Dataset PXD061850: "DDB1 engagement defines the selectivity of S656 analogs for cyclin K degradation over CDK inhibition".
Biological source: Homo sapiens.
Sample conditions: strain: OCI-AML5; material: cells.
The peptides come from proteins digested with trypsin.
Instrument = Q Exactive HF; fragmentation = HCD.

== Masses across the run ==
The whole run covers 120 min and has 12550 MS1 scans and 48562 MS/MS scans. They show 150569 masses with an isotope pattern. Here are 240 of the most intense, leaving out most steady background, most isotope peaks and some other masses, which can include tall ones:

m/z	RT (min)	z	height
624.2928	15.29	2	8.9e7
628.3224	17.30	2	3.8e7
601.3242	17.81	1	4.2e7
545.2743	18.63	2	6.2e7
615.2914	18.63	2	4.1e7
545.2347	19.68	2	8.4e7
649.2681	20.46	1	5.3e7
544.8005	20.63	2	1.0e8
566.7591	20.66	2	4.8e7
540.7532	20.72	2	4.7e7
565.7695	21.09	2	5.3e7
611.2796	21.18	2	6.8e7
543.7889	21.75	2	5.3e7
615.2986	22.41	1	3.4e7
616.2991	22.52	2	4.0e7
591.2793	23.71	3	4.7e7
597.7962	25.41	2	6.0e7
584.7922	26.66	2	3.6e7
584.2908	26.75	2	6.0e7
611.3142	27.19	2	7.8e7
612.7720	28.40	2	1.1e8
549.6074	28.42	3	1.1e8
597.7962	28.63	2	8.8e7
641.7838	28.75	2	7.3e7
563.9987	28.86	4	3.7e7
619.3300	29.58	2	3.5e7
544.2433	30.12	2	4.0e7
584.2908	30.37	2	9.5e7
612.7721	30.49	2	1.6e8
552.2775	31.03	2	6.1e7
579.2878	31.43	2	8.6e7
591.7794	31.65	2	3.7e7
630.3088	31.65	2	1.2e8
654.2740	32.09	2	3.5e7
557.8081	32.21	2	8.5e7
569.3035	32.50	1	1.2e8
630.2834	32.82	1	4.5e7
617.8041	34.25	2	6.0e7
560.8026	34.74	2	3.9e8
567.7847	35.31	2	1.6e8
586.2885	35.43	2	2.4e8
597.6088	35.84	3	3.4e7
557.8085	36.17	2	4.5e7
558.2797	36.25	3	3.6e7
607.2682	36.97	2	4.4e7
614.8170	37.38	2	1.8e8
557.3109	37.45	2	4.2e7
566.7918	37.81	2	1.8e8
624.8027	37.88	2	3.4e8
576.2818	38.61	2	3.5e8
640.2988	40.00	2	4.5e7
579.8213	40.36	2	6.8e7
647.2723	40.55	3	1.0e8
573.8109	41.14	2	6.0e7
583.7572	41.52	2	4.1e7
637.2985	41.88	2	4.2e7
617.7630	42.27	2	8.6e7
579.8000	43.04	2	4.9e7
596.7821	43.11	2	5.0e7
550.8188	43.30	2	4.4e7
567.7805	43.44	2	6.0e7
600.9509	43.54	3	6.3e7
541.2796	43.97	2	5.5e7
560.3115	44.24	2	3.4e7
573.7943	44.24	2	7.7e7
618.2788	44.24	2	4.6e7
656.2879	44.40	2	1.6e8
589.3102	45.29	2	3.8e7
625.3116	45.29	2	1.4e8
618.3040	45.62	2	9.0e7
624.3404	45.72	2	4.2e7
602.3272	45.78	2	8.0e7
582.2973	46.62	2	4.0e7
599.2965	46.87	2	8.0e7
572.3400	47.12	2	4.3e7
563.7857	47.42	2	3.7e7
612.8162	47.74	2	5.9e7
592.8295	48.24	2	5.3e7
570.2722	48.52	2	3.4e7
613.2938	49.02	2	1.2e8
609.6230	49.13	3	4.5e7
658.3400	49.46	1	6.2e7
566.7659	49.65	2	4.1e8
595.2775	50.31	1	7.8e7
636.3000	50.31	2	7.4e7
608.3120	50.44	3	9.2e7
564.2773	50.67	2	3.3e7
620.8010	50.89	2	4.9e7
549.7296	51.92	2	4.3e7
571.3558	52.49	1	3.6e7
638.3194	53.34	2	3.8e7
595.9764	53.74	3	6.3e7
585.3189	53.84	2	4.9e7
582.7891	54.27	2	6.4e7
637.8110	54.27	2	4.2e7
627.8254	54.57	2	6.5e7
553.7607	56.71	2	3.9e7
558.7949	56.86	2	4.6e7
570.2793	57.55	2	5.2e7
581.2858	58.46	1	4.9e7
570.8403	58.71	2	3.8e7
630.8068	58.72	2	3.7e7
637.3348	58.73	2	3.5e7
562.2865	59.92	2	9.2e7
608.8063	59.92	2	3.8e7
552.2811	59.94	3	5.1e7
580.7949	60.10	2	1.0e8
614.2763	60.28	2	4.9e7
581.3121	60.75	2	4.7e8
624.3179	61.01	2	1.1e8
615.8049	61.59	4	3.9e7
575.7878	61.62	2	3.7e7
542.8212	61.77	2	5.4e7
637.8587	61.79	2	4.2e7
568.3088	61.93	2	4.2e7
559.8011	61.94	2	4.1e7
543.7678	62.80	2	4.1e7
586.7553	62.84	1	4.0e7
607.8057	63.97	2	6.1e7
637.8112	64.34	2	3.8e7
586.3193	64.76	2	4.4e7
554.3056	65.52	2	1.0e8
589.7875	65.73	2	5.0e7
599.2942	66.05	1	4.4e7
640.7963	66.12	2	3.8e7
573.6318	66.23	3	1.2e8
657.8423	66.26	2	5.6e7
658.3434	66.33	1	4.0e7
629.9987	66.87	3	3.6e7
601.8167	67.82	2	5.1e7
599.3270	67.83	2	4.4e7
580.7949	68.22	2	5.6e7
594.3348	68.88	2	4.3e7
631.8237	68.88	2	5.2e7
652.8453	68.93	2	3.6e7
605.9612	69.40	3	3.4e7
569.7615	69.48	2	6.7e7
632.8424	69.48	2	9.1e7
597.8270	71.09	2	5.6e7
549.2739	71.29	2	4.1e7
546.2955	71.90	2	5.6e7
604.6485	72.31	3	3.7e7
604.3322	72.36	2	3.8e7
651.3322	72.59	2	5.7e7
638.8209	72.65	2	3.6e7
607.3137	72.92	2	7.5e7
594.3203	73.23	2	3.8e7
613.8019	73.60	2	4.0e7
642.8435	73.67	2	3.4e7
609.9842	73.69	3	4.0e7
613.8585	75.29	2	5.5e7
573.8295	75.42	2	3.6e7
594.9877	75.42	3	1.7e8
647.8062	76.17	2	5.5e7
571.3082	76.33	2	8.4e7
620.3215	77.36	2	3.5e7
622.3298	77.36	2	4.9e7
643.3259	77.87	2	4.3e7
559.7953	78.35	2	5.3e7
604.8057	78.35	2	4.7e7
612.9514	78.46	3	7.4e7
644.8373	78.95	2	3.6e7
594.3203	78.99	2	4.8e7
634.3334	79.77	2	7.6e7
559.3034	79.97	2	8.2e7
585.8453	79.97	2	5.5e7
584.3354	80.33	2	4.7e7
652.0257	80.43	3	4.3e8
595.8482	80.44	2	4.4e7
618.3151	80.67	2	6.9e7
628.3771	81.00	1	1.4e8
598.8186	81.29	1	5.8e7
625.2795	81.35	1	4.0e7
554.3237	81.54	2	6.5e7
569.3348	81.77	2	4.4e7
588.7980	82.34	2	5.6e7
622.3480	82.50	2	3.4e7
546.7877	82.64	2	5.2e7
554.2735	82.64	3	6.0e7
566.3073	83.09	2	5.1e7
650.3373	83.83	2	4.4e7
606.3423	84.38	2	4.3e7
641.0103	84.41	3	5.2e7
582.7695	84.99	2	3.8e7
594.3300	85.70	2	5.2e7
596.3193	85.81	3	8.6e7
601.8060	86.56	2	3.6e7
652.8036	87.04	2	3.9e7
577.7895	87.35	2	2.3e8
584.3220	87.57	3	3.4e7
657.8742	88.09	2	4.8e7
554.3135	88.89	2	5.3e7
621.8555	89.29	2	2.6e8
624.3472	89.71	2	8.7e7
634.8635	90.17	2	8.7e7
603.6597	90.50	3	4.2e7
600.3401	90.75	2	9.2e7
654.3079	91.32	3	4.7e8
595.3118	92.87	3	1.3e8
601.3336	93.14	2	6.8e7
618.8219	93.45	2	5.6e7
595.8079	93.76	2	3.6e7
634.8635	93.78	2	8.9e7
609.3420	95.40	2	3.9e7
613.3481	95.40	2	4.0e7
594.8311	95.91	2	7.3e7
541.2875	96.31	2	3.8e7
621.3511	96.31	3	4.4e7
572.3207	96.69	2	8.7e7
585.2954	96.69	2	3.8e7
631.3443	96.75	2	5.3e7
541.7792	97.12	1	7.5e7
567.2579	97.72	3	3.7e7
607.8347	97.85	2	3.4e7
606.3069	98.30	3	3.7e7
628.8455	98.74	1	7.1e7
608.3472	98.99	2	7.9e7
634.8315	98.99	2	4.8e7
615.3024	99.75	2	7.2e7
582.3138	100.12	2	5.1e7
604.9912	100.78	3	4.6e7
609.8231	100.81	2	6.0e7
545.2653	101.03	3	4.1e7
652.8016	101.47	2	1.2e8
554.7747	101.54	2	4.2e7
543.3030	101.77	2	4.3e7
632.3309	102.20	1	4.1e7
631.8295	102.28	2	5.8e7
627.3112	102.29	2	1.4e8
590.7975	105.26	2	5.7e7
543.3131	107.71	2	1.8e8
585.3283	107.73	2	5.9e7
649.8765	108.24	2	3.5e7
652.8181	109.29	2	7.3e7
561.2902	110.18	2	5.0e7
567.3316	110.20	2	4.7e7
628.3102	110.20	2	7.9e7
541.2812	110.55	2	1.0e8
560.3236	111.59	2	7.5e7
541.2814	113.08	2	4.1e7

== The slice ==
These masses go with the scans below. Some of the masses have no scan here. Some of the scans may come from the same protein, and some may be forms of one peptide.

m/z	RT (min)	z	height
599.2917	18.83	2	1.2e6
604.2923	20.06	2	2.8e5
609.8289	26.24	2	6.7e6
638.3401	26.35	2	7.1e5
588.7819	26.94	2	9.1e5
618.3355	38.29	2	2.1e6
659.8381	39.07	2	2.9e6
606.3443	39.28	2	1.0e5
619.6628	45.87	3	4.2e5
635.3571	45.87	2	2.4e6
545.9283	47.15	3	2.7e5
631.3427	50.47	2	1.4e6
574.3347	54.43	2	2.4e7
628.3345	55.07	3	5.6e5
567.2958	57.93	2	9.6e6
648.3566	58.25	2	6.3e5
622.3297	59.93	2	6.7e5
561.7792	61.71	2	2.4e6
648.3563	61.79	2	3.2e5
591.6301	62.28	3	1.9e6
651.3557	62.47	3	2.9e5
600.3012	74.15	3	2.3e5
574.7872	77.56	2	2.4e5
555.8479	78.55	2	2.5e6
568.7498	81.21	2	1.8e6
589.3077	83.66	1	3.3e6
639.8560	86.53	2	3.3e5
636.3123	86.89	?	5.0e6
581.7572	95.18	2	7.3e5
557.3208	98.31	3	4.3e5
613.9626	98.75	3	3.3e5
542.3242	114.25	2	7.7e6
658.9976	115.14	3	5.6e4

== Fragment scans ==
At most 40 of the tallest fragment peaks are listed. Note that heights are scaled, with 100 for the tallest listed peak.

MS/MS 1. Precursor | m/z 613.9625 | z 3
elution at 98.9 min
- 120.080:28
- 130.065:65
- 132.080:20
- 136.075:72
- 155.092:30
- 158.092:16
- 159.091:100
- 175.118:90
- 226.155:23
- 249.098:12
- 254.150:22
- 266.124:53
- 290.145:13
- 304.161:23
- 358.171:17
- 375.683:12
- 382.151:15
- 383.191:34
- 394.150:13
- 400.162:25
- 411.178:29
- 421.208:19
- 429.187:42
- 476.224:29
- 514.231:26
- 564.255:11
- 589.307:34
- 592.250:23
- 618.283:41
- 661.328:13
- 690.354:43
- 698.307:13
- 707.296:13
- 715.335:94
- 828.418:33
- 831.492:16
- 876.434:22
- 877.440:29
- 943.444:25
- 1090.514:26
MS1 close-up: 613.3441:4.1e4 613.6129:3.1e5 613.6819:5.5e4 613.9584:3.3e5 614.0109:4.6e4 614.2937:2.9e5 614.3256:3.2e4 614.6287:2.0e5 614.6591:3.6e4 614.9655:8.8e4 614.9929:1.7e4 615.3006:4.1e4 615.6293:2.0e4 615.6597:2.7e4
Ions assigned: [(175.12, "y1"), (304.16, "y2"), (618.28, "y5"), (715.34, "y6"), (358.17, "y6++"), (828.42, "y7"), (943.44, "y8"), (1090.51, "y9"), (254.15, "b2"), (383.19, "b3"), (514.23, "b4"), (375.68, "b6++"), (158.09, "y1-NH3"), (698.31, "y6-NH3"), (226.16, "a2"), (400.16, "internal HFD"), (120.08, "imm F")]
Interpretation: [Delta:H(2)C(2)]-INEMVHFDLPGQEER [90%]

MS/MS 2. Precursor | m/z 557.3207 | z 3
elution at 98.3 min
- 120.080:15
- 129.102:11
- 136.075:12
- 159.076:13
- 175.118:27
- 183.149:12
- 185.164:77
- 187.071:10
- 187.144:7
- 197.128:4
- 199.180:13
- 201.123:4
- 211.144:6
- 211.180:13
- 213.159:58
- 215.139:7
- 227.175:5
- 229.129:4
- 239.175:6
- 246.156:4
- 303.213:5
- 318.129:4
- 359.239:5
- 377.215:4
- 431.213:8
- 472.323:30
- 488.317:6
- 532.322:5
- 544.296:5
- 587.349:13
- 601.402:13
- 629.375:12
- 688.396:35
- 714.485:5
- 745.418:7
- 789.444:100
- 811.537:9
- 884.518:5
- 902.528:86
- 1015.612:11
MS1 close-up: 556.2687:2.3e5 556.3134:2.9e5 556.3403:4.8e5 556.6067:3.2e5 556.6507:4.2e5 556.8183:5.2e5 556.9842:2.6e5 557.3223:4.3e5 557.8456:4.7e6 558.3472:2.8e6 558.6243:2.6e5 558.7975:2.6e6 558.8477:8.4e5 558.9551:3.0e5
Ions assigned: [(175.12, "y1"), (532.32, "y4"), (629.38, "y5"), (120.08, "imm F"), (136.08, "imm Y")]
Interpretation: KADLILSYHPPIFR [55%]; or KLRAQVGDLEEALAR picked at isotope +1 [10%]
Different peptides fit this precursor.

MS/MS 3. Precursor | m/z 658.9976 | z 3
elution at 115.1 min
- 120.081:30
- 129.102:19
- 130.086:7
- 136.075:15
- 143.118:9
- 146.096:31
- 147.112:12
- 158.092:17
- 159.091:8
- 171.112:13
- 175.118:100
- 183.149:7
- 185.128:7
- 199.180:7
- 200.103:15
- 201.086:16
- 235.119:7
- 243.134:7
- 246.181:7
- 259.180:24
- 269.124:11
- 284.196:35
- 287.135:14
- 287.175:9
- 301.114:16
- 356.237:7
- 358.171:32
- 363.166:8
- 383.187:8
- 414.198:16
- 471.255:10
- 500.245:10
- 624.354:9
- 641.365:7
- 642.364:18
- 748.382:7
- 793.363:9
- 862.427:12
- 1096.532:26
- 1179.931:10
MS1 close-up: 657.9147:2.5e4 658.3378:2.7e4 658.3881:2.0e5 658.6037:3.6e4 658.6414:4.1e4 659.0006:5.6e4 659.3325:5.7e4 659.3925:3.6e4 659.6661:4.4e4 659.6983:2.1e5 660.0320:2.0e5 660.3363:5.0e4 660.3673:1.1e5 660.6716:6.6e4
Ions assigned: [(175.12, "y1"), (748.38, "y6"), (862.43, "y7"), (500.25, "y8++"), (1096.53, "y9"), (287.18, "b2"), (158.09, "y1-NH3"), (287.14, "y2-NH3"), (259.18, "a2"), (200.10, "internal AQ"), (235.12, "internal PH"), (243.13, "internal LE"), (363.17, "internal AQY"), (120.08, "imm F"), (136.08, "imm Y")]
Interpretation: [Delta:H(2)C(2)]-IFAQYMVPHNLETTER [40%]

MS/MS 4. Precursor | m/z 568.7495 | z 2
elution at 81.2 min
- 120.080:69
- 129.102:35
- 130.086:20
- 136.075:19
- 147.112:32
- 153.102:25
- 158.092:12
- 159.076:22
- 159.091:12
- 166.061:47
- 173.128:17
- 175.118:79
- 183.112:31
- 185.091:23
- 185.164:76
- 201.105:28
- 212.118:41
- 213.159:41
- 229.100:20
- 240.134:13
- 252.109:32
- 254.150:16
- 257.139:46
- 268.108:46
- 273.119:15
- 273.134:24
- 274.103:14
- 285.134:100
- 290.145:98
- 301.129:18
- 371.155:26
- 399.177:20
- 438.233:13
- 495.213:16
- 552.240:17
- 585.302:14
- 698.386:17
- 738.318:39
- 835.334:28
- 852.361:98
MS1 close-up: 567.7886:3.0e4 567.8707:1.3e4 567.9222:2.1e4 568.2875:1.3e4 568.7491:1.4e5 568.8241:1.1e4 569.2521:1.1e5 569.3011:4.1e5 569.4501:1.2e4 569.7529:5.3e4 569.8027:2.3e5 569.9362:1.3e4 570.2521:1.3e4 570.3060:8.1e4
Ions assigned: [(175.12, "y1"), (290.15, "y2"), (552.24, "y4"), (738.32, "y5"), (852.36, "y6"), (495.21, "y7++"), (285.13, "b2"), (399.18, "b3"), (158.09, "y1-NH3"), (273.12, "y2-NH3"), (268.11, "y4-NH3++"), (835.33, "y6-NH3"), (257.14, "a2"), (252.11, "internal HN"), (273.13, "internal NW-CO"), (301.13, "internal NW"), (120.08, "imm F"), (159.09, "imm W")]
Interpretation: FHNWFDDR [99%]

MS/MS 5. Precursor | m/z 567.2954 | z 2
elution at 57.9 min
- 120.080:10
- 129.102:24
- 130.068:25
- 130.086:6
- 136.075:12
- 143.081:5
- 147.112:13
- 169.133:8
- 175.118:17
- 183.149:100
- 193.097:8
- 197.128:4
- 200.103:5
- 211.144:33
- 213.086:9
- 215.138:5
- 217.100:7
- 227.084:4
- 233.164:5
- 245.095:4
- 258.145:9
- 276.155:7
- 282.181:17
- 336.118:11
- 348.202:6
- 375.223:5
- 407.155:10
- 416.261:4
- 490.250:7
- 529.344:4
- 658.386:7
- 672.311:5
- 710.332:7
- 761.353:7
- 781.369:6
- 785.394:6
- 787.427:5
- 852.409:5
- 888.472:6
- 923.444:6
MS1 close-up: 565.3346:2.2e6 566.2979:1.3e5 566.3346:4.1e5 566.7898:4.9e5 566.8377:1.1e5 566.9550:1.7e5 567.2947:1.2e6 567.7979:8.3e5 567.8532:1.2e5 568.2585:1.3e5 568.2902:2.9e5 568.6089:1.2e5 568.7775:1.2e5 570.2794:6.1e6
Ions assigned: [(147.11, "y1"), (276.16, "y2"), (375.22, "y3"), (490.25, "y4"), (710.33, "y6"), (781.37, "y7"), (852.41, "y8"), (923.44, "y9"), (211.14, "b2"), (282.18, "b3"), (129.10, "y1-H2O"), (130.09, "y1-NH3"), (258.15, "y2-H2O"), (183.15, "a2"), (143.08, "internal AA"), (200.10, "internal AAG"), (336.12, "internal GYD"), (407.16, "internal AGYD"), (136.08, "imm Y")]
Interpretation: [Delta:H(2)C(2)]-ALAAAGYDVEK [85%]

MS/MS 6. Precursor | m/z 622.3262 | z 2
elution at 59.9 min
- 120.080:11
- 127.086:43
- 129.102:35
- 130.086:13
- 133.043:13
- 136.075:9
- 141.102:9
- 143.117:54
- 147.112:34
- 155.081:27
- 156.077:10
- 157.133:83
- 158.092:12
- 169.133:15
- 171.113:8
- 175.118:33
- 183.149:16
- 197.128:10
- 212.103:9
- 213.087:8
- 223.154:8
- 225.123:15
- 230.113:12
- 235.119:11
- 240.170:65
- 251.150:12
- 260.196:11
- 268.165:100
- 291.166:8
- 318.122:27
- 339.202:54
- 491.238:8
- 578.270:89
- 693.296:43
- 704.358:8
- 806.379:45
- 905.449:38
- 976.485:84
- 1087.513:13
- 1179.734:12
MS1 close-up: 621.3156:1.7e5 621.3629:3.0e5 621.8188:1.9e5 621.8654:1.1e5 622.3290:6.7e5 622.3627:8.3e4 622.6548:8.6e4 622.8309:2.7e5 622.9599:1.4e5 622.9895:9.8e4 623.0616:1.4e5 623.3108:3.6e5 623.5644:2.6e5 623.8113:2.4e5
Ions assigned: [(175.12, "y1"), (491.24, "y4"), (578.27, "y5"), (693.30, "y6"), (806.38, "y7"), (905.45, "y8"), (976.49, "y9"), (268.17, "b2"), (339.20, "b3"), (158.09, "y1-NH3"), (318.12, "y2-NH3"), (1087.51, "y10-NH3"), (240.17, "a2"), (143.12, "internal AV-CO"), (171.11, "internal AV"), (133.04, "imm C(cam)")]
Interpretation: [Delta:H(2)C(2)]-IQAVIDSGVC[Carbamidomethyl]R [90%]

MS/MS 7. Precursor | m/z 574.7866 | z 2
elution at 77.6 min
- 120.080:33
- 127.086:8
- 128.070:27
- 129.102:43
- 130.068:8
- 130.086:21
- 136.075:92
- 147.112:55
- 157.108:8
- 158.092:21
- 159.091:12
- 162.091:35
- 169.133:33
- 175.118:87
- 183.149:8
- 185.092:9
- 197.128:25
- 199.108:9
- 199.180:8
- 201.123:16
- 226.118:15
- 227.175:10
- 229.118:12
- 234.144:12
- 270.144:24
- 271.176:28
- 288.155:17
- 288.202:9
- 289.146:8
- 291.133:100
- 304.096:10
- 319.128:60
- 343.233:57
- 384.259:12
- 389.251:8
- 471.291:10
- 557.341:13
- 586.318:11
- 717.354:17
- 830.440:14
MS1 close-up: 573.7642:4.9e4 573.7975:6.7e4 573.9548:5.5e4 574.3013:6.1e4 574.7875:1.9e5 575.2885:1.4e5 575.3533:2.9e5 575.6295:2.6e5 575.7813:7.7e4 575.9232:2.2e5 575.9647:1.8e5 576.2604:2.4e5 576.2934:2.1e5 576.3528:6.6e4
Ions assigned: [(147.11, "y1"), (343.23, "y3"), (471.29, "y5"), (586.32, "y6"), (717.35, "y7"), (830.44, "y8"), (319.13, "b2"), (129.10, "y1-H2O"), (130.09, "y1-NH3"), (162.09, "a1"), (291.13, "a2"), (169.13, "internal PV-CO"), (197.13, "internal PV"), (226.12, "internal GAP"), (304.10, "internal MDG"), (136.08, "imm Y")]
Interpretation: [Delta:H(2)C(2)]-YEIMDGAPVK [85%]

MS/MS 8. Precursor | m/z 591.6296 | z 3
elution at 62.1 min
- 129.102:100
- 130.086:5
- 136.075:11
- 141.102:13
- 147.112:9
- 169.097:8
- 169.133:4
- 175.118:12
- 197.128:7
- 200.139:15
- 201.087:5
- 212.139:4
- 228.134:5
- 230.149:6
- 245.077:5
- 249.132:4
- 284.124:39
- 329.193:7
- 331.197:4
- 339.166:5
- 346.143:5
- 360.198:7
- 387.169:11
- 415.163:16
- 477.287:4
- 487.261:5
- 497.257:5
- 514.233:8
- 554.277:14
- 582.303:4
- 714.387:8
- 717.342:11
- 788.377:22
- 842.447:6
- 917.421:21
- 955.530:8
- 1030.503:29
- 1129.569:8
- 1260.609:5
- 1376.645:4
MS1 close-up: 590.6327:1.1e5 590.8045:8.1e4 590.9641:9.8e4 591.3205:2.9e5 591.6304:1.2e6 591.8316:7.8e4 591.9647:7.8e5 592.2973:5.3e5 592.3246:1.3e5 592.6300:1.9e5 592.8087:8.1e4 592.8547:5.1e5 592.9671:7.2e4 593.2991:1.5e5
Ions assigned: [(175.12, "y1"), (360.20, "y3"), (497.26, "y4"), (249.13, "y4++"), (554.28, "y5"), (717.34, "y6"), (788.38, "y7"), (917.42, "y8"), (1030.50, "y9"), (1129.57, "y10"), (1260.61, "y11"), (230.15, "b2"), (212.14, "b2-H2O"), (284.12, "internal PAD"), (346.14, "internal DMV"), (415.16, "internal PADM"), (514.23, "internal PADMV"), (136.08, "imm Y")]
Interpretation: TKPADMVIEAYGHGQR [98%]

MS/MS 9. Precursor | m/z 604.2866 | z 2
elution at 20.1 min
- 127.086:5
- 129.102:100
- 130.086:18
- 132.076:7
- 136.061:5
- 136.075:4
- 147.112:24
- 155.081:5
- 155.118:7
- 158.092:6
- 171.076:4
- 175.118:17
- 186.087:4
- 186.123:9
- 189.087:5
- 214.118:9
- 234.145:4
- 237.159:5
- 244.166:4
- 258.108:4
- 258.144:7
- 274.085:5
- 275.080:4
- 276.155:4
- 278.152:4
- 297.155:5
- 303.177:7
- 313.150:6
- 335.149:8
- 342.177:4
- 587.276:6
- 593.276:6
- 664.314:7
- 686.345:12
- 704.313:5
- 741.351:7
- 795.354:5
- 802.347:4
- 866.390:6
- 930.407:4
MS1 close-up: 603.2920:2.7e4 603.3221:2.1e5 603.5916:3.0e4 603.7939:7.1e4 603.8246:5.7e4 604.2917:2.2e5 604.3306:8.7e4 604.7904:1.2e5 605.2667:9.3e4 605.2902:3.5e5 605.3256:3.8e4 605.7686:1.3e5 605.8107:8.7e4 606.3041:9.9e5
Ions assigned: [(147.11, "y1"), (276.16, "y2"), (593.28, "y5"), (664.31, "y6"), (795.35, "y7"), (866.39, "y8"), (214.12, "b2"), (342.18, "b3"), (130.09, "y1-NH3"), (258.14, "y2-H2O"), (129.10, "a1"), (186.12, "a2"), (158.09, "internal GQ-CO"), (171.08, "internal ST-H2O"), (186.09, "internal GQ"), (189.09, "internal ST")]
Interpretation: [Carbamidomethyl]-VGQAMASTEEK [70%]

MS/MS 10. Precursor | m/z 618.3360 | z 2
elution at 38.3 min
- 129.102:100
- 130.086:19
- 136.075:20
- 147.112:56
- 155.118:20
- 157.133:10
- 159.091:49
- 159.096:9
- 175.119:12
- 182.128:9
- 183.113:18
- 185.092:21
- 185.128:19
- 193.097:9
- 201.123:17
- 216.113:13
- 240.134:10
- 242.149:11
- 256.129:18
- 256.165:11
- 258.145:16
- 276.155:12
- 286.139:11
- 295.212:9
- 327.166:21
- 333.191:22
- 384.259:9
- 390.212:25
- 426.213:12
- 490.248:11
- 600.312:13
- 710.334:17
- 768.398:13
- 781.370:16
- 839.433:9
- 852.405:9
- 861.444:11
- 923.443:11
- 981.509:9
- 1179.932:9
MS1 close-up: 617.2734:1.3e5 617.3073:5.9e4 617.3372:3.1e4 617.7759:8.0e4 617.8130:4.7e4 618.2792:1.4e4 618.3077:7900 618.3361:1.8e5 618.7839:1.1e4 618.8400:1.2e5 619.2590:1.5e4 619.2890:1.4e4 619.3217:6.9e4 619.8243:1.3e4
Against scan 5, this peptide measures about 102.08 Da heavier. Shared peaks include that scan's y1, y2, y4, y6, y7, y8 and y9. Moved by the same mass: that scan's b3 to 384.26 (b4 here).
Ions assigned: [(147.11, "y1"), (276.16, "y2"), (490.25, "y4"), (710.33, "y6"), (781.37, "y7"), (852.41, "y8"), (923.44, "y9"), (384.26, "b4"), (861.44, "b9"), (129.10, "y1-H2O"), (130.09, "y1-NH3"), (258.15, "y2-H2O"), (182.13, "b2-H2O"), (183.11, "b2-NH3"), (295.21, "b3-H2O"), (256.17, "internal ALA"), (136.08, "imm Y")]
Interpretation: KALAAAGYDVEK [99%]

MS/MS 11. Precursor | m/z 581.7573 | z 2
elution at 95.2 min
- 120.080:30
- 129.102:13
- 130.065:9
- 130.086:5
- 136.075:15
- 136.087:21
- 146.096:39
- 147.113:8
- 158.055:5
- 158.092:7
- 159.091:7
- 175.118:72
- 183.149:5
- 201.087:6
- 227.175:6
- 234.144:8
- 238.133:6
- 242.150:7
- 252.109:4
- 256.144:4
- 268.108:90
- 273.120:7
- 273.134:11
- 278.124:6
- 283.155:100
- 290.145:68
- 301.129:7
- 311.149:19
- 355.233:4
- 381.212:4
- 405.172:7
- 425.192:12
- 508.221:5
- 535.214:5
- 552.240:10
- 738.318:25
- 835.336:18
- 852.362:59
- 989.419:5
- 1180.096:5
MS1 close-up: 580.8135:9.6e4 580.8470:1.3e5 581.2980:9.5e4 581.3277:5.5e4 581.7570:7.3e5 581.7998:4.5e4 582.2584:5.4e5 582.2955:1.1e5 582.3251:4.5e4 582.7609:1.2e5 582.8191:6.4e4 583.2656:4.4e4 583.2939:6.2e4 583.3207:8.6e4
Against scan 4, this peptide measures about 26.02 Da heavier. The peaks in common include that scan's y1, y2, y4, y5 and y6. Moved by the same mass: scan 4's b2 to 311.15, b3 to 425.19.
Ions assigned: [(175.12, "y1"), (290.15, "y2"), (405.17, "y3"), (552.24, "y4"), (738.32, "y5"), (852.36, "y6"), (989.42, "y7"), (311.15, "b2"), (425.19, "b3"), (158.09, "y1-NH3"), (273.12, "y2-NH3"), (535.21, "y4-NH3"), (268.11, "y4-NH3++"), (835.34, "y6-NH3"), (146.10, "a1"), (283.16, "a2"), (252.11, "internal HN"), (273.13, "internal NW-CO"), (301.13, "internal NW"), (120.08, "imm F"), (159.09, "imm W")]
Interpretation: [Delta:H(2)C(2)]-FHNWFDDR [85%]

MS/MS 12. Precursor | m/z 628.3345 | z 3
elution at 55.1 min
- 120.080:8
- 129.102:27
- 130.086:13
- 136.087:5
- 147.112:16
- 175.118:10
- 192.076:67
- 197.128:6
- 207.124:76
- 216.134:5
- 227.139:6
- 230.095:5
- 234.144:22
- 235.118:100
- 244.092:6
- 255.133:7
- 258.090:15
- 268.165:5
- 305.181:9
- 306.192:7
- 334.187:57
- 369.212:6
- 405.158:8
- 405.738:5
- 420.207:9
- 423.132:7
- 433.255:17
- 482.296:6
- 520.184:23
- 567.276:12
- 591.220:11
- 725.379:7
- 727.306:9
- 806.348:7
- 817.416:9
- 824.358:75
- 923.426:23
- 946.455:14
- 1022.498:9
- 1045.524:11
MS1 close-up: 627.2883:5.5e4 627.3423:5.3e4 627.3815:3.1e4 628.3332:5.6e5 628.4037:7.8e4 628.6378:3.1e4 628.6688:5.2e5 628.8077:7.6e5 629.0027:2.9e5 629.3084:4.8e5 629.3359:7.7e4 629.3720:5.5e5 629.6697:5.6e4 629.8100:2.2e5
Ions assigned: [(147.11, "y1"), (234.14, "y2"), (817.42, "y7"), (946.46, "y8"), (1045.52, "y9"), (255.13, "b2"), (482.30, "b4"), (725.38, "b6"), (129.10, "y1-H2O"), (130.09, "y1-NH3"), (216.13, "y2-H2O"), (227.14, "a2")]
Interpretation: [Delta:H(2)C(2)]-IDKVNEIVETNRPDSK [85%]

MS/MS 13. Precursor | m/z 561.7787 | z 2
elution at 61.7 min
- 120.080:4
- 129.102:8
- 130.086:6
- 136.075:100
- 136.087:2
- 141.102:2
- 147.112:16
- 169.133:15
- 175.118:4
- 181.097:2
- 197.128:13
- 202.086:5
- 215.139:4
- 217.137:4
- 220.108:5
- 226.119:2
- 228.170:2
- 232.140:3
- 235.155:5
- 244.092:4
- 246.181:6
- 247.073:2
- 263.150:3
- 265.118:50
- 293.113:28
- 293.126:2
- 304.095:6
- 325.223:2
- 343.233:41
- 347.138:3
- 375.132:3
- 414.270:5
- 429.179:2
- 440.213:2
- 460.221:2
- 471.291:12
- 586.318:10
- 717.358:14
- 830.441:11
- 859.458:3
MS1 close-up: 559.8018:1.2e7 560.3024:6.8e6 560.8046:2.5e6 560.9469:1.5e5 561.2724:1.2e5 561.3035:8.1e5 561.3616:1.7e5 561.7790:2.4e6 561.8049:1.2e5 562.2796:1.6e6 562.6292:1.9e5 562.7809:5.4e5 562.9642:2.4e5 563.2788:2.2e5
Compared with scan 7, the neutral mass is about 26.02 Da lighter. The peaks in common include scan 7's y1, y3, y5, y6, y7 and y8. Shifted by that mass: scan 7's b2 to 293.11.
Ions assigned: [(147.11, "y1"), (246.18, "y2"), (343.23, "y3"), (414.27, "y4"), (471.29, "y5"), (586.32, "y6"), (717.36, "y7"), (830.44, "y8"), (293.11, "b2"), (129.10, "y1-H2O"), (130.09, "y1-NH3"), (228.17, "y2-H2O"), (325.22, "y3-H2O"), (265.12, "a2"), (169.13, "internal PV-CO"), (197.13, "internal PV"), (226.12, "internal GAP"), (244.09, "internal DGA"), (247.07, "internal MD"), (304.10, "internal MDG"), (375.13, "internal MDGA"), (136.08, "imm Y")]
Interpretation: YEIMDGAPVK [99%]

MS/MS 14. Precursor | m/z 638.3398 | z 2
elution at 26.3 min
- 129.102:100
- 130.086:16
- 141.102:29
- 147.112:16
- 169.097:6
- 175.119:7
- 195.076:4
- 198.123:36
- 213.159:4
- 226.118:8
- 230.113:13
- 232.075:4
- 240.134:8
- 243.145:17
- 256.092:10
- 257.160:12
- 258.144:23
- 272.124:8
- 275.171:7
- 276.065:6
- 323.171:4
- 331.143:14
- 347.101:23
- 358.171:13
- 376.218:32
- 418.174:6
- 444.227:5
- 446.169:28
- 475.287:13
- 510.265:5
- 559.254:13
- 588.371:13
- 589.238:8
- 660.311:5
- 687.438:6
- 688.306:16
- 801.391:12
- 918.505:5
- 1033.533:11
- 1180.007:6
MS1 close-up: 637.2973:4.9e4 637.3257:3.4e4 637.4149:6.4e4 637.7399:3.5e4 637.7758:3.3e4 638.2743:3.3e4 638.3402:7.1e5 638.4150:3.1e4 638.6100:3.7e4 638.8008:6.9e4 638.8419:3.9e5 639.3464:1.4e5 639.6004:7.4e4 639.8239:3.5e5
Ions assigned: [(147.11, "y1"), (275.17, "y2"), (376.22, "y3"), (475.29, "y4"), (588.37, "y5"), (687.44, "y6"), (918.51, "y8"), (1033.53, "y9"), (243.15, "b2"), (358.17, "b3"), (589.24, "b5"), (688.31, "b6"), (801.39, "b7"), (129.10, "y1-H2O"), (130.09, "y1-NH3"), (257.16, "y2-H2O"), (258.14, "y2-NH3"), (226.12, "b2-NH3"), (660.31, "a6"), (331.14, "internal C[Carbamidomethyl]AV"), (347.10, "internal DC[Carbamidomethyl]A"), (444.23, "internal C[Carbamidomethyl]AVI"), (446.17, "internal DC[Carbamidomethyl]AV")]
Interpretation: [Carbamidomethyl]-GKDC[Carbamidomethyl]AVIVTQK [70%]

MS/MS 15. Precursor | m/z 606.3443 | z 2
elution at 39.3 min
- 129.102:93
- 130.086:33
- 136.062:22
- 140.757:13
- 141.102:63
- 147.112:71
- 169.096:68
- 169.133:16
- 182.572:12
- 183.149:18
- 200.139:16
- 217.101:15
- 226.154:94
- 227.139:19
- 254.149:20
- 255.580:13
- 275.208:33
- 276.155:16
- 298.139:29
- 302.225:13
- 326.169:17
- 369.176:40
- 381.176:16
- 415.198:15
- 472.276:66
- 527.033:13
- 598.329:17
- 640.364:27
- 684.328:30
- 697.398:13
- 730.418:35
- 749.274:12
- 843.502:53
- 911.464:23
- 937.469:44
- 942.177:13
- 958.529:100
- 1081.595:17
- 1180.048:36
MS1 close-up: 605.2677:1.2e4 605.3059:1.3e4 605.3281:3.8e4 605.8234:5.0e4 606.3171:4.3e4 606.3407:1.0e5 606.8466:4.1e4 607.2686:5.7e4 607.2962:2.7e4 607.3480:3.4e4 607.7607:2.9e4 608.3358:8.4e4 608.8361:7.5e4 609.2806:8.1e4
Ions assigned: [(147.11, "y1"), (275.21, "y2"), (730.42, "y6"), (843.50, "y7"), (958.53, "y8"), (254.15, "b2"), (369.18, "b3"), (937.47, "b8"), (129.10, "y1-H2O"), (130.09, "y1-NH3"), (226.15, "a2")]
Interpretation: [Delta:H(2)C(2)]-NLDISRPDKK [85%]

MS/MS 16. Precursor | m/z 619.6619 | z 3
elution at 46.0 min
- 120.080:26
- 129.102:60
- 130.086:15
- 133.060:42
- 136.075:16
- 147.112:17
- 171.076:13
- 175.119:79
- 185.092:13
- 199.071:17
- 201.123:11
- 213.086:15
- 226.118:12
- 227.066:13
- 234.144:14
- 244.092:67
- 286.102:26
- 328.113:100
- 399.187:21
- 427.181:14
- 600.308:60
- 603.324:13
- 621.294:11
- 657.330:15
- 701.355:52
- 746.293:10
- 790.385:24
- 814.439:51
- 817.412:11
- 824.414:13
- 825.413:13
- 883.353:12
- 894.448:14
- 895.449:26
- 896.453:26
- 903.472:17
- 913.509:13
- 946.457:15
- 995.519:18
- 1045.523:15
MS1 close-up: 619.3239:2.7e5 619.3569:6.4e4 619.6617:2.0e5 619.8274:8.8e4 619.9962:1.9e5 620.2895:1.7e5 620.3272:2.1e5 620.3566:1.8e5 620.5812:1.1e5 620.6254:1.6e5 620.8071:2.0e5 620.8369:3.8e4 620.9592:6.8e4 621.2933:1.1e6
Against scan 12, the neutral mass is about 26.02 Da lighter. The peaks in common include scan 12's y1, y2, y7, y8 and y9.
Ions assigned: [(147.11, "y1"), (234.14, "y2"), (817.41, "y7"), (946.46, "y8"), (1045.52, "y9"), (701.36, "y12++"), (129.10, "y1-H2O"), (130.09, "y1-NH3"), (201.12, "a2")]
Interpretation: IDKVNEIVETNRPDSK [90%]

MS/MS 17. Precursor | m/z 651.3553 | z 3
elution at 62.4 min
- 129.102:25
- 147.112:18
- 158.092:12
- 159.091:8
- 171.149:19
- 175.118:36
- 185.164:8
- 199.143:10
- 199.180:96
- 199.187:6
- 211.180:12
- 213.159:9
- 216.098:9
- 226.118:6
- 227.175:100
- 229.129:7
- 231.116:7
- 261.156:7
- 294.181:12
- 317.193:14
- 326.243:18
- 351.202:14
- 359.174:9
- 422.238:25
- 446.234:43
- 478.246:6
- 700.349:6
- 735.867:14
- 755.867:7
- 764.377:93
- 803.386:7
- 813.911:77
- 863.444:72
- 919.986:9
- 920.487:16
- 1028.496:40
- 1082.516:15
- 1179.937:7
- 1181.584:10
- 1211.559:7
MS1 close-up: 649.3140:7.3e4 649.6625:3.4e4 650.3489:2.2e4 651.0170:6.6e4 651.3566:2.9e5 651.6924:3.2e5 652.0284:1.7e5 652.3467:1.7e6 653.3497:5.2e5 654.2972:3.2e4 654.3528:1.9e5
Ions assigned: [(175.12, "y1"), (317.19, "y3"), (446.23, "y4"), (803.39, "y7"), (1028.50, "y9"), (700.35, "y12++"), (735.87, "y13++"), (764.38, "y14++"), (813.91, "y15++"), (863.44, "y16++"), (919.99, "y17++"), (227.18, "b2"), (326.24, "b3"), (158.09, "y1-NH3"), (229.13, "y2-NH3"), (755.87, "y14-NH3++"), (199.18, "a2"), (171.15, "internal VV-CO"), (185.16, "internal LV-CO"), (199.14, "internal VV"), (213.16, "internal LV"), (216.10, "internal TN"), (226.12, "internal PQ"), (920.49, "y17++ M+1")]
Interpretation: ILVVGATNRPQEIDEAAR [99%]

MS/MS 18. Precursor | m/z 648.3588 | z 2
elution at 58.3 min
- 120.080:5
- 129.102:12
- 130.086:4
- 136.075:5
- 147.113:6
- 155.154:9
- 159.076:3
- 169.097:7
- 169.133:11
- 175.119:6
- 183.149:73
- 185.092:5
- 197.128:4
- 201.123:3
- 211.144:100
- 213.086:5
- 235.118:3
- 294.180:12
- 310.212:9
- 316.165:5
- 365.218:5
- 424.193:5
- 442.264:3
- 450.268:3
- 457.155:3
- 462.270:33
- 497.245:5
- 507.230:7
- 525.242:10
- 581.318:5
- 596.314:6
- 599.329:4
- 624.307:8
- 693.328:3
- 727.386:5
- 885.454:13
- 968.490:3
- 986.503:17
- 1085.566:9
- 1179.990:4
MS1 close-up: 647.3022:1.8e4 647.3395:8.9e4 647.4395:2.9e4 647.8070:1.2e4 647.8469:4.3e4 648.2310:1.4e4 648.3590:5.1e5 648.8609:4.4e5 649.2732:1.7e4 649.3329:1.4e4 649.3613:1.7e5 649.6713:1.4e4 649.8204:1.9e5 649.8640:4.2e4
Ions assigned: [(147.11, "y1"), (294.18, "y2"), (365.22, "y3"), (462.27, "y4"), (599.33, "y5"), (727.39, "y7"), (885.45, "y9"), (986.50, "y10"), (1085.57, "y11"), (211.14, "b2"), (310.21, "b3"), (129.10, "y1-H2O"), (130.09, "y1-NH3"), (968.49, "y10-H2O"), (450.27, "b5-H2O"), (183.15, "a2"), (159.08, "internal TG"), (169.10, "internal PA"), (201.12, "internal VT"), (235.12, "internal HP"), (316.17, "internal PAF"), (120.08, "imm F")]
Interpretation: [Delta:H(2)C(2)]-IAVTGTGAHPAFK [85%]

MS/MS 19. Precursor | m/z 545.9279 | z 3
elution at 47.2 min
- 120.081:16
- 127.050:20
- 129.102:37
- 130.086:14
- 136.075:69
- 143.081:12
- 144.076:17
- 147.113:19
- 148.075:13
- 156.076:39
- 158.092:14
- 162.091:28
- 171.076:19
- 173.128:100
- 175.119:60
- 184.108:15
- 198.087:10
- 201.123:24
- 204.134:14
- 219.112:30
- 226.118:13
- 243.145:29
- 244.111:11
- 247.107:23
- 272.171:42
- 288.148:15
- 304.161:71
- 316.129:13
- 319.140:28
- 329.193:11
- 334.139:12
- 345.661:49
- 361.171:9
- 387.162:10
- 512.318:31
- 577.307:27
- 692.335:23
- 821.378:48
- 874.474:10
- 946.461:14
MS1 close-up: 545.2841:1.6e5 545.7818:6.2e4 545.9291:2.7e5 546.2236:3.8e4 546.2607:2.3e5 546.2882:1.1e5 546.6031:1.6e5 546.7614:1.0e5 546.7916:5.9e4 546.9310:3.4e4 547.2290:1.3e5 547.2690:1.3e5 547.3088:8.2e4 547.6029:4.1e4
Ions assigned: [(175.12, "y1"), (304.16, "y2"), (288.15, "y4++"), (345.66, "y5++"), (247.11, "b2"), (334.14, "b3"), (946.46, "b8"), (158.09, "y1-NH3"), (316.13, "b3-H2O"), (162.09, "a1"), (219.11, "a2"), (387.16, "internal DRD"), (136.08, "imm Y")]
Interpretation: [Delta:H(2)C(2)]-YGSIIDRDDRDER [90%]

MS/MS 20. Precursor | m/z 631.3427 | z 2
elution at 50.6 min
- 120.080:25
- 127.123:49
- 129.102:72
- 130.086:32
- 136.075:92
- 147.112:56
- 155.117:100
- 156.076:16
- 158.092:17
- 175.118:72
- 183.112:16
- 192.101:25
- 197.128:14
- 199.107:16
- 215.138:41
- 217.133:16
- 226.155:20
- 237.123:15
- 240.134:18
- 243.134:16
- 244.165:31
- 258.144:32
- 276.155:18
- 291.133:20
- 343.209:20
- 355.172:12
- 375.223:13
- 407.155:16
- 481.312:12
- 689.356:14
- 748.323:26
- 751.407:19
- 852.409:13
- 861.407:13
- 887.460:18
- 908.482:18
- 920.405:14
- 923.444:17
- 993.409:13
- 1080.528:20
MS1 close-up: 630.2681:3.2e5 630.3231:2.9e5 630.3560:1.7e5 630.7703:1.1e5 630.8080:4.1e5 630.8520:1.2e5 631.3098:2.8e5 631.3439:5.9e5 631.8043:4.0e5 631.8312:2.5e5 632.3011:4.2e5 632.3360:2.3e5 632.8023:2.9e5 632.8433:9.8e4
Against scan 10, this peptide measures about 26.01 Da heavier. The peaks in common include scan 10's y1, y2, y8 and y9. Moved by the same mass: that scan's b9 to 887.46.
Ions assigned: [(147.11, "y1"), (276.16, "y2"), (375.22, "y3"), (852.41, "y8"), (923.44, "y9"), (155.12, "b1"), (226.16, "b2"), (481.31, "b5"), (887.46, "b9"), (129.10, "y1-H2O"), (130.09, "y1-NH3"), (258.14, "y2-H2O"), (127.12, "a1"), (407.16, "internal AGYD"), (136.08, "imm Y")]
Interpretation: [Delta:H(2)C(2)]-KALAAAGYDVEK [75%]

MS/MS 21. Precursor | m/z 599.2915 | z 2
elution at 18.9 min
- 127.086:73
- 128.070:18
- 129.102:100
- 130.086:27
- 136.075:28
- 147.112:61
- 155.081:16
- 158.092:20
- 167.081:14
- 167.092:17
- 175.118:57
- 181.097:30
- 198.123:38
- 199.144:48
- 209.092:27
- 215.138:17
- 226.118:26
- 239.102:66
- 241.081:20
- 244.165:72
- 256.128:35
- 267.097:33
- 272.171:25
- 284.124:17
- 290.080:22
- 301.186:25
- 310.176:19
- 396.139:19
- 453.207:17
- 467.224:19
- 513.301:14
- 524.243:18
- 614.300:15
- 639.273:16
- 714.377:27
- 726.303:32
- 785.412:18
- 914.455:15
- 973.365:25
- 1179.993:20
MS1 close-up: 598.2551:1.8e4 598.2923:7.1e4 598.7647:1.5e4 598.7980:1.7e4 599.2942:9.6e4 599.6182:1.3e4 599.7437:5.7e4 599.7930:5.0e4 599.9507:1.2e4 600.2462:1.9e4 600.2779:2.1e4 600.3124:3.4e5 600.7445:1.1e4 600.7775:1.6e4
Ions assigned: [(147.11, "y1"), (244.17, "y2"), (513.30, "y5"), (714.38, "y8"), (785.41, "y9"), (914.46, "y10"), (155.08, "b1"), (284.12, "b2"), (129.10, "y1-H2O"), (130.09, "y1-NH3"), (267.10, "b2-NH3"), (396.14, "b3-NH3"), (127.09, "a1"), (256.13, "a2")]
Interpretation: [Delta:H(2)C(2)]-QEEASGGPTAPK [80%]

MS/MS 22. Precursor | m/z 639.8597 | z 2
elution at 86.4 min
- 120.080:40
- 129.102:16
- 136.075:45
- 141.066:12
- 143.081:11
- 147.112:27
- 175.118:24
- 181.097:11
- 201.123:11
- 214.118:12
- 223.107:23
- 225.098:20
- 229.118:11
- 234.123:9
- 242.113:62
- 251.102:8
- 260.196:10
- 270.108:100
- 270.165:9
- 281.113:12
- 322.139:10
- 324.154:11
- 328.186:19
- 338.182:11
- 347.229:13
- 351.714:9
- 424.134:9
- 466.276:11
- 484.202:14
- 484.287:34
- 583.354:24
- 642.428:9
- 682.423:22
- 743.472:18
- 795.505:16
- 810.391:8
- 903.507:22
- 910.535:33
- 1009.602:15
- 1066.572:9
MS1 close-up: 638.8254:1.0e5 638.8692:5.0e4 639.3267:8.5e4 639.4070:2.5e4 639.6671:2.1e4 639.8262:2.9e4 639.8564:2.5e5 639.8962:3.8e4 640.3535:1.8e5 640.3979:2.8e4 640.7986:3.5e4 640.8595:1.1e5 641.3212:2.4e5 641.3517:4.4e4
Ions assigned: [(147.11, "y1"), (260.20, "y2"), (347.23, "y3"), (484.29, "y4"), (583.35, "y5"), (682.42, "y6"), (795.51, "y7"), (910.54, "y8"), (1009.60, "y9"), (141.07, "b1"), (270.11, "b2"), (484.20, "b4"), (129.10, "y1-H2O"), (466.28, "y4-H2O"), (242.11, "a2"), (201.12, "internal SL"), (225.10, "internal HS"), (229.12, "internal EV"), (328.19, "internal VDL"), (338.18, "internal HSL")]
Interpretation: [Delta:H(2)C(2)]-NEVDLVVHSLK [90%]

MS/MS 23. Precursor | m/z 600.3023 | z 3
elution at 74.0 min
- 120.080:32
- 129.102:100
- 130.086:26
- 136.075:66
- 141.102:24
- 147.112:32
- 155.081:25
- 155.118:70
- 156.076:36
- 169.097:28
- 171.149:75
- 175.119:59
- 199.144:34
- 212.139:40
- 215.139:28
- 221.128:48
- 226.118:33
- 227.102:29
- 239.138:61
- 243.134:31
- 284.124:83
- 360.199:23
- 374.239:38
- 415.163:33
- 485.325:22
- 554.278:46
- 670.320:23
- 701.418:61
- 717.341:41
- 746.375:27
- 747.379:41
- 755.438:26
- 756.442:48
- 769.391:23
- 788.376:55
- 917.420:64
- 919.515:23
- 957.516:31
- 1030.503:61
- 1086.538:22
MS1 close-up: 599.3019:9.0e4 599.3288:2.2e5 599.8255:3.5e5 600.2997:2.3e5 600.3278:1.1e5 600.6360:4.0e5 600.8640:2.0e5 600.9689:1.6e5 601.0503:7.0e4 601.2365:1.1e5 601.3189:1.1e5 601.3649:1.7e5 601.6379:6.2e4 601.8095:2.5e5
Compared with scan 8, the neutral mass is about 26.02 Da heavier. Recurring here: that scan's y1, y3, y5, y6, y7, y8 and y9.
Ions assigned: [(175.12, "y1"), (360.20, "y3"), (554.28, "y5"), (717.34, "y6"), (788.38, "y7"), (917.42, "y8"), (1030.50, "y9"), (670.32, "b6"), (769.39, "b7"), (239.14, "b2-NH3"), (284.12, "internal PAD"), (415.16, "internal PADM"), (136.08, "imm Y")]
Interpretation: [Delta:H(2)C(2)]-TKPADMVIEAYGHGQR [65%]

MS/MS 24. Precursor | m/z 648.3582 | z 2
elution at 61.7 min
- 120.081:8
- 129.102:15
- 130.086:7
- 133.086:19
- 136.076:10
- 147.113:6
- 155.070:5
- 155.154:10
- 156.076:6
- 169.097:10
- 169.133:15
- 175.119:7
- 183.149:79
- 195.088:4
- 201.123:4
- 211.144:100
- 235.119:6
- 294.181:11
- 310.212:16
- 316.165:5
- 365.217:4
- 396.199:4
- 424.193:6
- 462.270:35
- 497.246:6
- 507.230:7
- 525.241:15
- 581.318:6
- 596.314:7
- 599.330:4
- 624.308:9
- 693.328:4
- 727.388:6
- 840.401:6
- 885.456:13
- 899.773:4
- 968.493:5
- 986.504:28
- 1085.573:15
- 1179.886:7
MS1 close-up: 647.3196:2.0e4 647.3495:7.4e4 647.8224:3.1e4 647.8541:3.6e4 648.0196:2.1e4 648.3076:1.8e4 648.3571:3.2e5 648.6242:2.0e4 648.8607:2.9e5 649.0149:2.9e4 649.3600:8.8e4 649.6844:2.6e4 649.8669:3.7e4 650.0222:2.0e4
The same precursor as scan 18, but 3 min later. Shared peaks include scan 18's y2, y3, y4, y5, y7, y9, y10 and y11.
Ions assigned: [(147.11, "y1"), (294.18, "y2"), (365.22, "y3"), (462.27, "y4"), (599.33, "y5"), (727.39, "y7"), (885.46, "y9"), (986.50, "y10"), (1085.57, "y11"), (211.14, "b2"), (310.21, "b3"), (129.10, "y1-H2O"), (130.09, "y1-NH3"), (968.49, "y10-H2O"), (183.15, "a2"), (169.10, "internal PA"), (201.12, "internal VT"), (235.12, "internal HP"), (316.17, "internal PAF"), (120.08, "imm F")]
Interpretation: [Delta:H(2)C(2)]-IAVTGTGAHPAFK [85%]

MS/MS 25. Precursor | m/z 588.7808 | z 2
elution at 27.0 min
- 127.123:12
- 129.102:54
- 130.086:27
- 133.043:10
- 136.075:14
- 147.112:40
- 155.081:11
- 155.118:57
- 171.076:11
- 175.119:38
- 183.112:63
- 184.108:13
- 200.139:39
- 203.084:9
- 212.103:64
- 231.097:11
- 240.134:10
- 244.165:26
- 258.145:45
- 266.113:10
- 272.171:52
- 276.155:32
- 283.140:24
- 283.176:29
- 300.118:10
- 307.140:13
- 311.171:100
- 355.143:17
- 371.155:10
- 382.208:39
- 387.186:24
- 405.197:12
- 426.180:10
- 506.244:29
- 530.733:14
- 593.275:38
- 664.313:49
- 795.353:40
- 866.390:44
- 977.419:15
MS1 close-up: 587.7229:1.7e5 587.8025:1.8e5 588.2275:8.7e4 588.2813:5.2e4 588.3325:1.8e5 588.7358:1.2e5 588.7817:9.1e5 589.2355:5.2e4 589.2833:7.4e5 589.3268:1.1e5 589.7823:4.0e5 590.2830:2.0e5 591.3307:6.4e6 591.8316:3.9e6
Ions assigned: [(147.11, "y1"), (276.16, "y2"), (405.20, "y3"), (506.24, "y4"), (593.28, "y5"), (664.31, "y6"), (795.35, "y7"), (866.39, "y8"), (183.11, "b2"), (311.17, "b3"), (382.21, "b4"), (129.10, "y1-H2O"), (130.09, "y1-NH3"), (258.15, "y2-H2O"), (387.19, "y3-H2O"), (977.42, "y9-NH3"), (155.12, "a2"), (283.18, "a3"), (203.08, "internal AM"), (231.10, "internal TE")]
Interpretation: [Delta:H(2)C(2)]-VGQAMASTEEK [90%]

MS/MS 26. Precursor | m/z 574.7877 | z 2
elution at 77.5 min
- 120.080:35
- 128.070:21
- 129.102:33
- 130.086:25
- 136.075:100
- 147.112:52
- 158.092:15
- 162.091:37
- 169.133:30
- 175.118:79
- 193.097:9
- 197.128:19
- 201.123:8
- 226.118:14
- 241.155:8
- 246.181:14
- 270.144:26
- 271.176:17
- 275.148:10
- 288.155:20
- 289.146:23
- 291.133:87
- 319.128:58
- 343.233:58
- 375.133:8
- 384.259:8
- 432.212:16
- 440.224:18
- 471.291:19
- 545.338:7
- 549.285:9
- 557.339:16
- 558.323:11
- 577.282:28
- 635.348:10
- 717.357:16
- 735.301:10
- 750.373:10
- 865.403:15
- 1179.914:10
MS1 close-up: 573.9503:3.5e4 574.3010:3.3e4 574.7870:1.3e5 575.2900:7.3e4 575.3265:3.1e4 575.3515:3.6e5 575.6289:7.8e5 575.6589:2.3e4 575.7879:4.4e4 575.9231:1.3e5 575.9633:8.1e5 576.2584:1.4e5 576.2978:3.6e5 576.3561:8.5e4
The same precursor as scan 7 and at about the same time. Shared peaks include scan 7's b2, y1, y3, y5 and y7.
Ions assigned: [(147.11, "y1"), (246.18, "y2"), (343.23, "y3"), (471.29, "y5"), (717.36, "y7"), (319.13, "b2"), (432.21, "b3"), (735.30, "b6"), (129.10, "y1-H2O"), (130.09, "y1-NH3"), (162.09, "a1"), (291.13, "a2"), (169.13, "internal PV-CO"), (197.13, "internal PV"), (226.12, "internal GAP"), (375.13, "internal MDGA"), (136.08, "imm Y")]
Interpretation: [Delta:H(2)C(2)]-YEIMDGAPVK [90%]

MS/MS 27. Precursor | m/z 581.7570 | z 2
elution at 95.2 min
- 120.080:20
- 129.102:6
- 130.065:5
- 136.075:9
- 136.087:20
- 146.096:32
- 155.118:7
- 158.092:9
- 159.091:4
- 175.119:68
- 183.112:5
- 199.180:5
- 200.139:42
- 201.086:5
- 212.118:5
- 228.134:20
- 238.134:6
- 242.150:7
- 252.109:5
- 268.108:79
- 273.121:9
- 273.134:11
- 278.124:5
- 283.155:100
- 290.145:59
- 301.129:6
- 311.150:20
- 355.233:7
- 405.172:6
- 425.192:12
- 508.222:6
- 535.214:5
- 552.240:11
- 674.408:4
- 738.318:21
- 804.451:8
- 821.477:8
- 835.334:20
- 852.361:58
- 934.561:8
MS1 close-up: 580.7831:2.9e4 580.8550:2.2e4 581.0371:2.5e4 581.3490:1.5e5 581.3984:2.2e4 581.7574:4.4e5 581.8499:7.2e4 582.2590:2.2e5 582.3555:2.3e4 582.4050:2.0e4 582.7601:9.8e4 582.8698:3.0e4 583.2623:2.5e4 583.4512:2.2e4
The same precursor as scan 11 and at about the same time. Recurring here: scan 11's b2, b3, y1, y2, y3, y4, y5 and y6.
Ions assigned: [(175.12, "y1"), (290.15, "y2"), (405.17, "y3"), (552.24, "y4"), (738.32, "y5"), (852.36, "y6"), (311.15, "b2"), (425.19, "b3"), (158.09, "y1-NH3"), (273.12, "y2-NH3"), (535.21, "y4-NH3"), (268.11, "y4-NH3++"), (835.33, "y6-NH3"), (146.10, "a1"), (283.16, "a2"), (252.11, "internal HN"), (273.13, "internal NW-CO"), (301.13, "internal NW"), (120.08, "imm F"), (159.09, "imm W")]
Interpretation: [Delta:H(2)C(2)]-FHNWFDDR [65%]

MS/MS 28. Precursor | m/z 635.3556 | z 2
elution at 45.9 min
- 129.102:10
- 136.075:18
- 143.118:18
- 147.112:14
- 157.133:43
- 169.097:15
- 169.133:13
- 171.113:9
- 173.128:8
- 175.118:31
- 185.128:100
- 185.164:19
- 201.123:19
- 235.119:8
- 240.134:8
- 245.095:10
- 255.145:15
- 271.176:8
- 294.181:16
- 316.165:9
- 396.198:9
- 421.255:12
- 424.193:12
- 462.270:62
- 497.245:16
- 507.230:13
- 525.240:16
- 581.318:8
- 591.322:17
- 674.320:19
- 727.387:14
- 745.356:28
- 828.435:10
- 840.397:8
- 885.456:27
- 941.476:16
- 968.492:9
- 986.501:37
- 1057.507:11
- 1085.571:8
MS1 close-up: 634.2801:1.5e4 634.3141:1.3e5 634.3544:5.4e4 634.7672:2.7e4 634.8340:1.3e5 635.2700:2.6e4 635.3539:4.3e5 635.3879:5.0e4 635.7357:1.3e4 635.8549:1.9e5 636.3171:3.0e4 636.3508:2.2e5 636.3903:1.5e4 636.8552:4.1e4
Relative to scan 24, this peptide measures about 26.01 Da lighter. The peaks in common include that scan's y1, y2, y4, y7, y9, y10 and y11.
Ions assigned: [(147.11, "y1"), (294.18, "y2"), (462.27, "y4"), (727.39, "y7"), (828.44, "y8"), (885.46, "y9"), (986.50, "y10"), (1085.57, "y11"), (185.13, "b2"), (129.10, "y1-H2O"), (968.49, "y10-H2O"), (157.13, "a2"), (143.12, "internal AV-CO"), (169.10, "internal PA"), (171.11, "internal AV"), (173.13, "internal VT-CO"), (201.12, "internal VT"), (235.12, "internal HP"), (316.17, "internal PAF")]
Interpretation: IAVTGTGAHPAFK [90%]

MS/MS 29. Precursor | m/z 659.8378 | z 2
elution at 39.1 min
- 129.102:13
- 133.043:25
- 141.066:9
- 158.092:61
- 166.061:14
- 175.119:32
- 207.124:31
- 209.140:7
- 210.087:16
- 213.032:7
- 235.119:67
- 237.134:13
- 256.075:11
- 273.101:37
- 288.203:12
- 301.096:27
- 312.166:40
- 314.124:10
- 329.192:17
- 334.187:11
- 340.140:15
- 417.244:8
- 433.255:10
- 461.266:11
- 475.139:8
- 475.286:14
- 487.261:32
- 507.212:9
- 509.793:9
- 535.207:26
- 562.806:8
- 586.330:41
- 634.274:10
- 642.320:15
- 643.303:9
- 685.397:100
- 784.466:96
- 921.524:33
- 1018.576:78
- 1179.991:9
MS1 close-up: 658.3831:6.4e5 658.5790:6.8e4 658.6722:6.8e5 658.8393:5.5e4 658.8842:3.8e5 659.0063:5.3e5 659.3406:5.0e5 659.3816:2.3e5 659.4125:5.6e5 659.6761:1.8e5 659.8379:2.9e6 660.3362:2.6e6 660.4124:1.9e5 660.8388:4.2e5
Ions assigned: [(175.12, "y1"), (329.19, "y3"), (487.26, "y5"), (586.33, "y6"), (685.40, "y7"), (784.47, "y8"), (921.52, "y9"), (461.27, "y9++"), (1018.58, "y10"), (509.79, "y10++"), (141.07, "b1"), (301.10, "b2"), (535.21, "b4"), (634.27, "b5"), (158.09, "y1-NH3"), (312.17, "y3-NH3"), (273.10, "a2"), (507.21, "a4"), (207.12, "internal PH-CO"), (209.14, "internal HV-CO"), (235.12, "internal PH"), (237.13, "internal HV"), (334.19, "internal PHV"), (433.26, "internal PHVV"), (133.04, "imm C(cam)")]
Interpretation: [Delta:H(2)C(2)]-NC[Carbamidomethyl]PHVVVGTPGR [90%]

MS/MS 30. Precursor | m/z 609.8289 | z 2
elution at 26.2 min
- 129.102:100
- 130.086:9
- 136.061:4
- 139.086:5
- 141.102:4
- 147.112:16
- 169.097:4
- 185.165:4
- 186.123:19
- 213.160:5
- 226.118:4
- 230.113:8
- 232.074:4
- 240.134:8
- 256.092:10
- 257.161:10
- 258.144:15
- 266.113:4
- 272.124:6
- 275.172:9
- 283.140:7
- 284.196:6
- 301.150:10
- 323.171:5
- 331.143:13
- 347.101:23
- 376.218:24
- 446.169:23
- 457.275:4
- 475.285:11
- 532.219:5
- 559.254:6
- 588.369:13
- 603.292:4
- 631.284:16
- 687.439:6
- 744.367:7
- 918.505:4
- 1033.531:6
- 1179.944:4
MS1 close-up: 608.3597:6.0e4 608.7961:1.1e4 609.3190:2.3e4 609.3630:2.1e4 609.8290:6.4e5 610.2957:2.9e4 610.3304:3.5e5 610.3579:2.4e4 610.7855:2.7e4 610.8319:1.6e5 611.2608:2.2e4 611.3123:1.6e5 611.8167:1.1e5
Ions assigned: [(147.11, "y1"), (275.17, "y2"), (376.22, "y3"), (475.29, "y4"), (588.37, "y5"), (687.44, "y6"), (918.51, "y8"), (1033.53, "y9"), (186.12, "b2"), (301.15, "b3"), (532.22, "b5"), (631.28, "b6"), (744.37, "b7"), (129.10, "y1-H2O"), (130.09, "y1-NH3"), (257.16, "y2-H2O"), (258.14, "y2-NH3"), (457.28, "y4-H2O"), (169.10, "b2-NH3"), (283.14, "b3-H2O"), (603.29, "a6"), (185.17, "internal VI-CO"), (213.16, "internal VI"), (230.11, "internal TQ"), (232.07, "internal C[Carbamidomethyl]A"), (284.20, "internal AVI"), (331.14, "internal C[Carbamidomethyl]AV"), (347.10, "internal DC[Carbamidomethyl]A"), (446.17, "internal DC[Carbamidomethyl]AV")]
Interpretation: GKDC[Carbamidomethyl]AVIVTQK [99%]

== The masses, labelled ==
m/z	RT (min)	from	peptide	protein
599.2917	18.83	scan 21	[Delta:H(2)C(2)]-QEEASGGPTAPK (uncertain)	VASP, if the peptide is right
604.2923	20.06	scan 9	[Carbamidomethyl]-VGQAMASTEEK (uncertain)	STT3A, if the peptide is right
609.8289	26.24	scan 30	GKDC[Carbamidomethyl]AVIVTQK	PSMA6
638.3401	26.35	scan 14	[Carbamidomethyl]-GKDC[Carbamidomethyl]AVIVTQK (uncertain)	PSMA6, if the peptide is right
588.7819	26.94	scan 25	[Delta:H(2)C(2)]-VGQAMASTEEK	STT3A
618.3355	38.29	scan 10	KALAAAGYDVEK	H1-4 (or a close relative)
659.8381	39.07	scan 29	[Delta:H(2)C(2)]-NC[Carbamidomethyl]PHVVVGTPGR	DDX39A
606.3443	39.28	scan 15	[Delta:H(2)C(2)]-NLDISRPDKK	STT3A
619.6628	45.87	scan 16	IDKVNEIVETNRPDSK	PSMD6
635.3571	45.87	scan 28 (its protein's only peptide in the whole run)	IAVTGTGAHPAFK	GPX7 (rests on one peptide)
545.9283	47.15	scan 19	[Delta:H(2)C(2)]-YGSIIDRDDRDER	RBM5
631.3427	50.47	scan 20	[Delta:H(2)C(2)]-KALAAAGYDVEK (uncertain)	H1-4 (or a close relative), if the peptide is right
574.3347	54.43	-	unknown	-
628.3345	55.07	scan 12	[Delta:H(2)C(2)]-IDKVNEIVETNRPDSK	PSMD6
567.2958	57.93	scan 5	[Delta:H(2)C(2)]-ALAAAGYDVEK	H1-4 (or a close relative)
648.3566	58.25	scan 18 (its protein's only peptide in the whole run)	[Delta:H(2)C(2)]-IAVTGTGAHPAFK	GPX7 (rests on one peptide)
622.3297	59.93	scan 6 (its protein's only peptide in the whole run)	[Delta:H(2)C(2)]-IQAVIDSGVC[Carbamidomethyl]R	KPNA5 (or a close relative) (rests on one peptide)
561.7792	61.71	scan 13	YEIMDGAPVK	VPS26A
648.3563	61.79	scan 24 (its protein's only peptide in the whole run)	[Delta:H(2)C(2)]-IAVTGTGAHPAFK	GPX7 (rests on one peptide)
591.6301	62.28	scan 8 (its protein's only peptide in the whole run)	TKPADMVIEAYGHGQR	PLPBP (rests on one peptide)
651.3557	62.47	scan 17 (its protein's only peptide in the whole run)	ILVVGATNRPQEIDEAAR	FIGNL1 (rests on one peptide)
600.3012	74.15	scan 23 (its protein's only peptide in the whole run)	[Delta:H(2)C(2)]-TKPADMVIEAYGHGQR (uncertain)	PLPBP, if the peptide is right (rests on one peptide)
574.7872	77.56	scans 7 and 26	[Delta:H(2)C(2)]-YEIMDGAPVK	VPS26A
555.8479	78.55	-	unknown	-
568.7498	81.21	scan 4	FHNWFDDR	STT3A
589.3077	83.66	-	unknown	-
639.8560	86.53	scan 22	[Delta:H(2)C(2)]-NEVDLVVHSLK	HMBS
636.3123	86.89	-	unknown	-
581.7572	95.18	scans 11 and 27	[Delta:H(2)C(2)]-FHNWFDDR	STT3A
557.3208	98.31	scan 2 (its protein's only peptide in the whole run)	KADLILSYHPPIFR (uncertain)	NIF3L1, if the peptide is right (rests on one peptide)
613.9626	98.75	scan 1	[Delta:H(2)C(2)]-INEMVHFDLPGQEER	ATAD3A
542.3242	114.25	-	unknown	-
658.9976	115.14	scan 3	[Delta:H(2)C(2)]-IFAQYMVPHNLETTER (only a guess)	PDS5B, if the peptide is right

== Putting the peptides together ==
- Scans 4, 11, 15 and 25: 3 peptides of Dolichyl-diphosphooligosaccharide--protein glycosyltransferase subunit STT3A (STT3A, P46977). These scans cover residues 68-75, 432-441 and 555-565 of its 705 residues. Scans 9 and 27 may belong here too.
- Scans 5 and 10: 2 peptides of Histone H1.4 (H1-4, P10412). These scans cover residues 64-75 of its 219 residues. Each could also come from a close relative. Scan 20 may belong here too.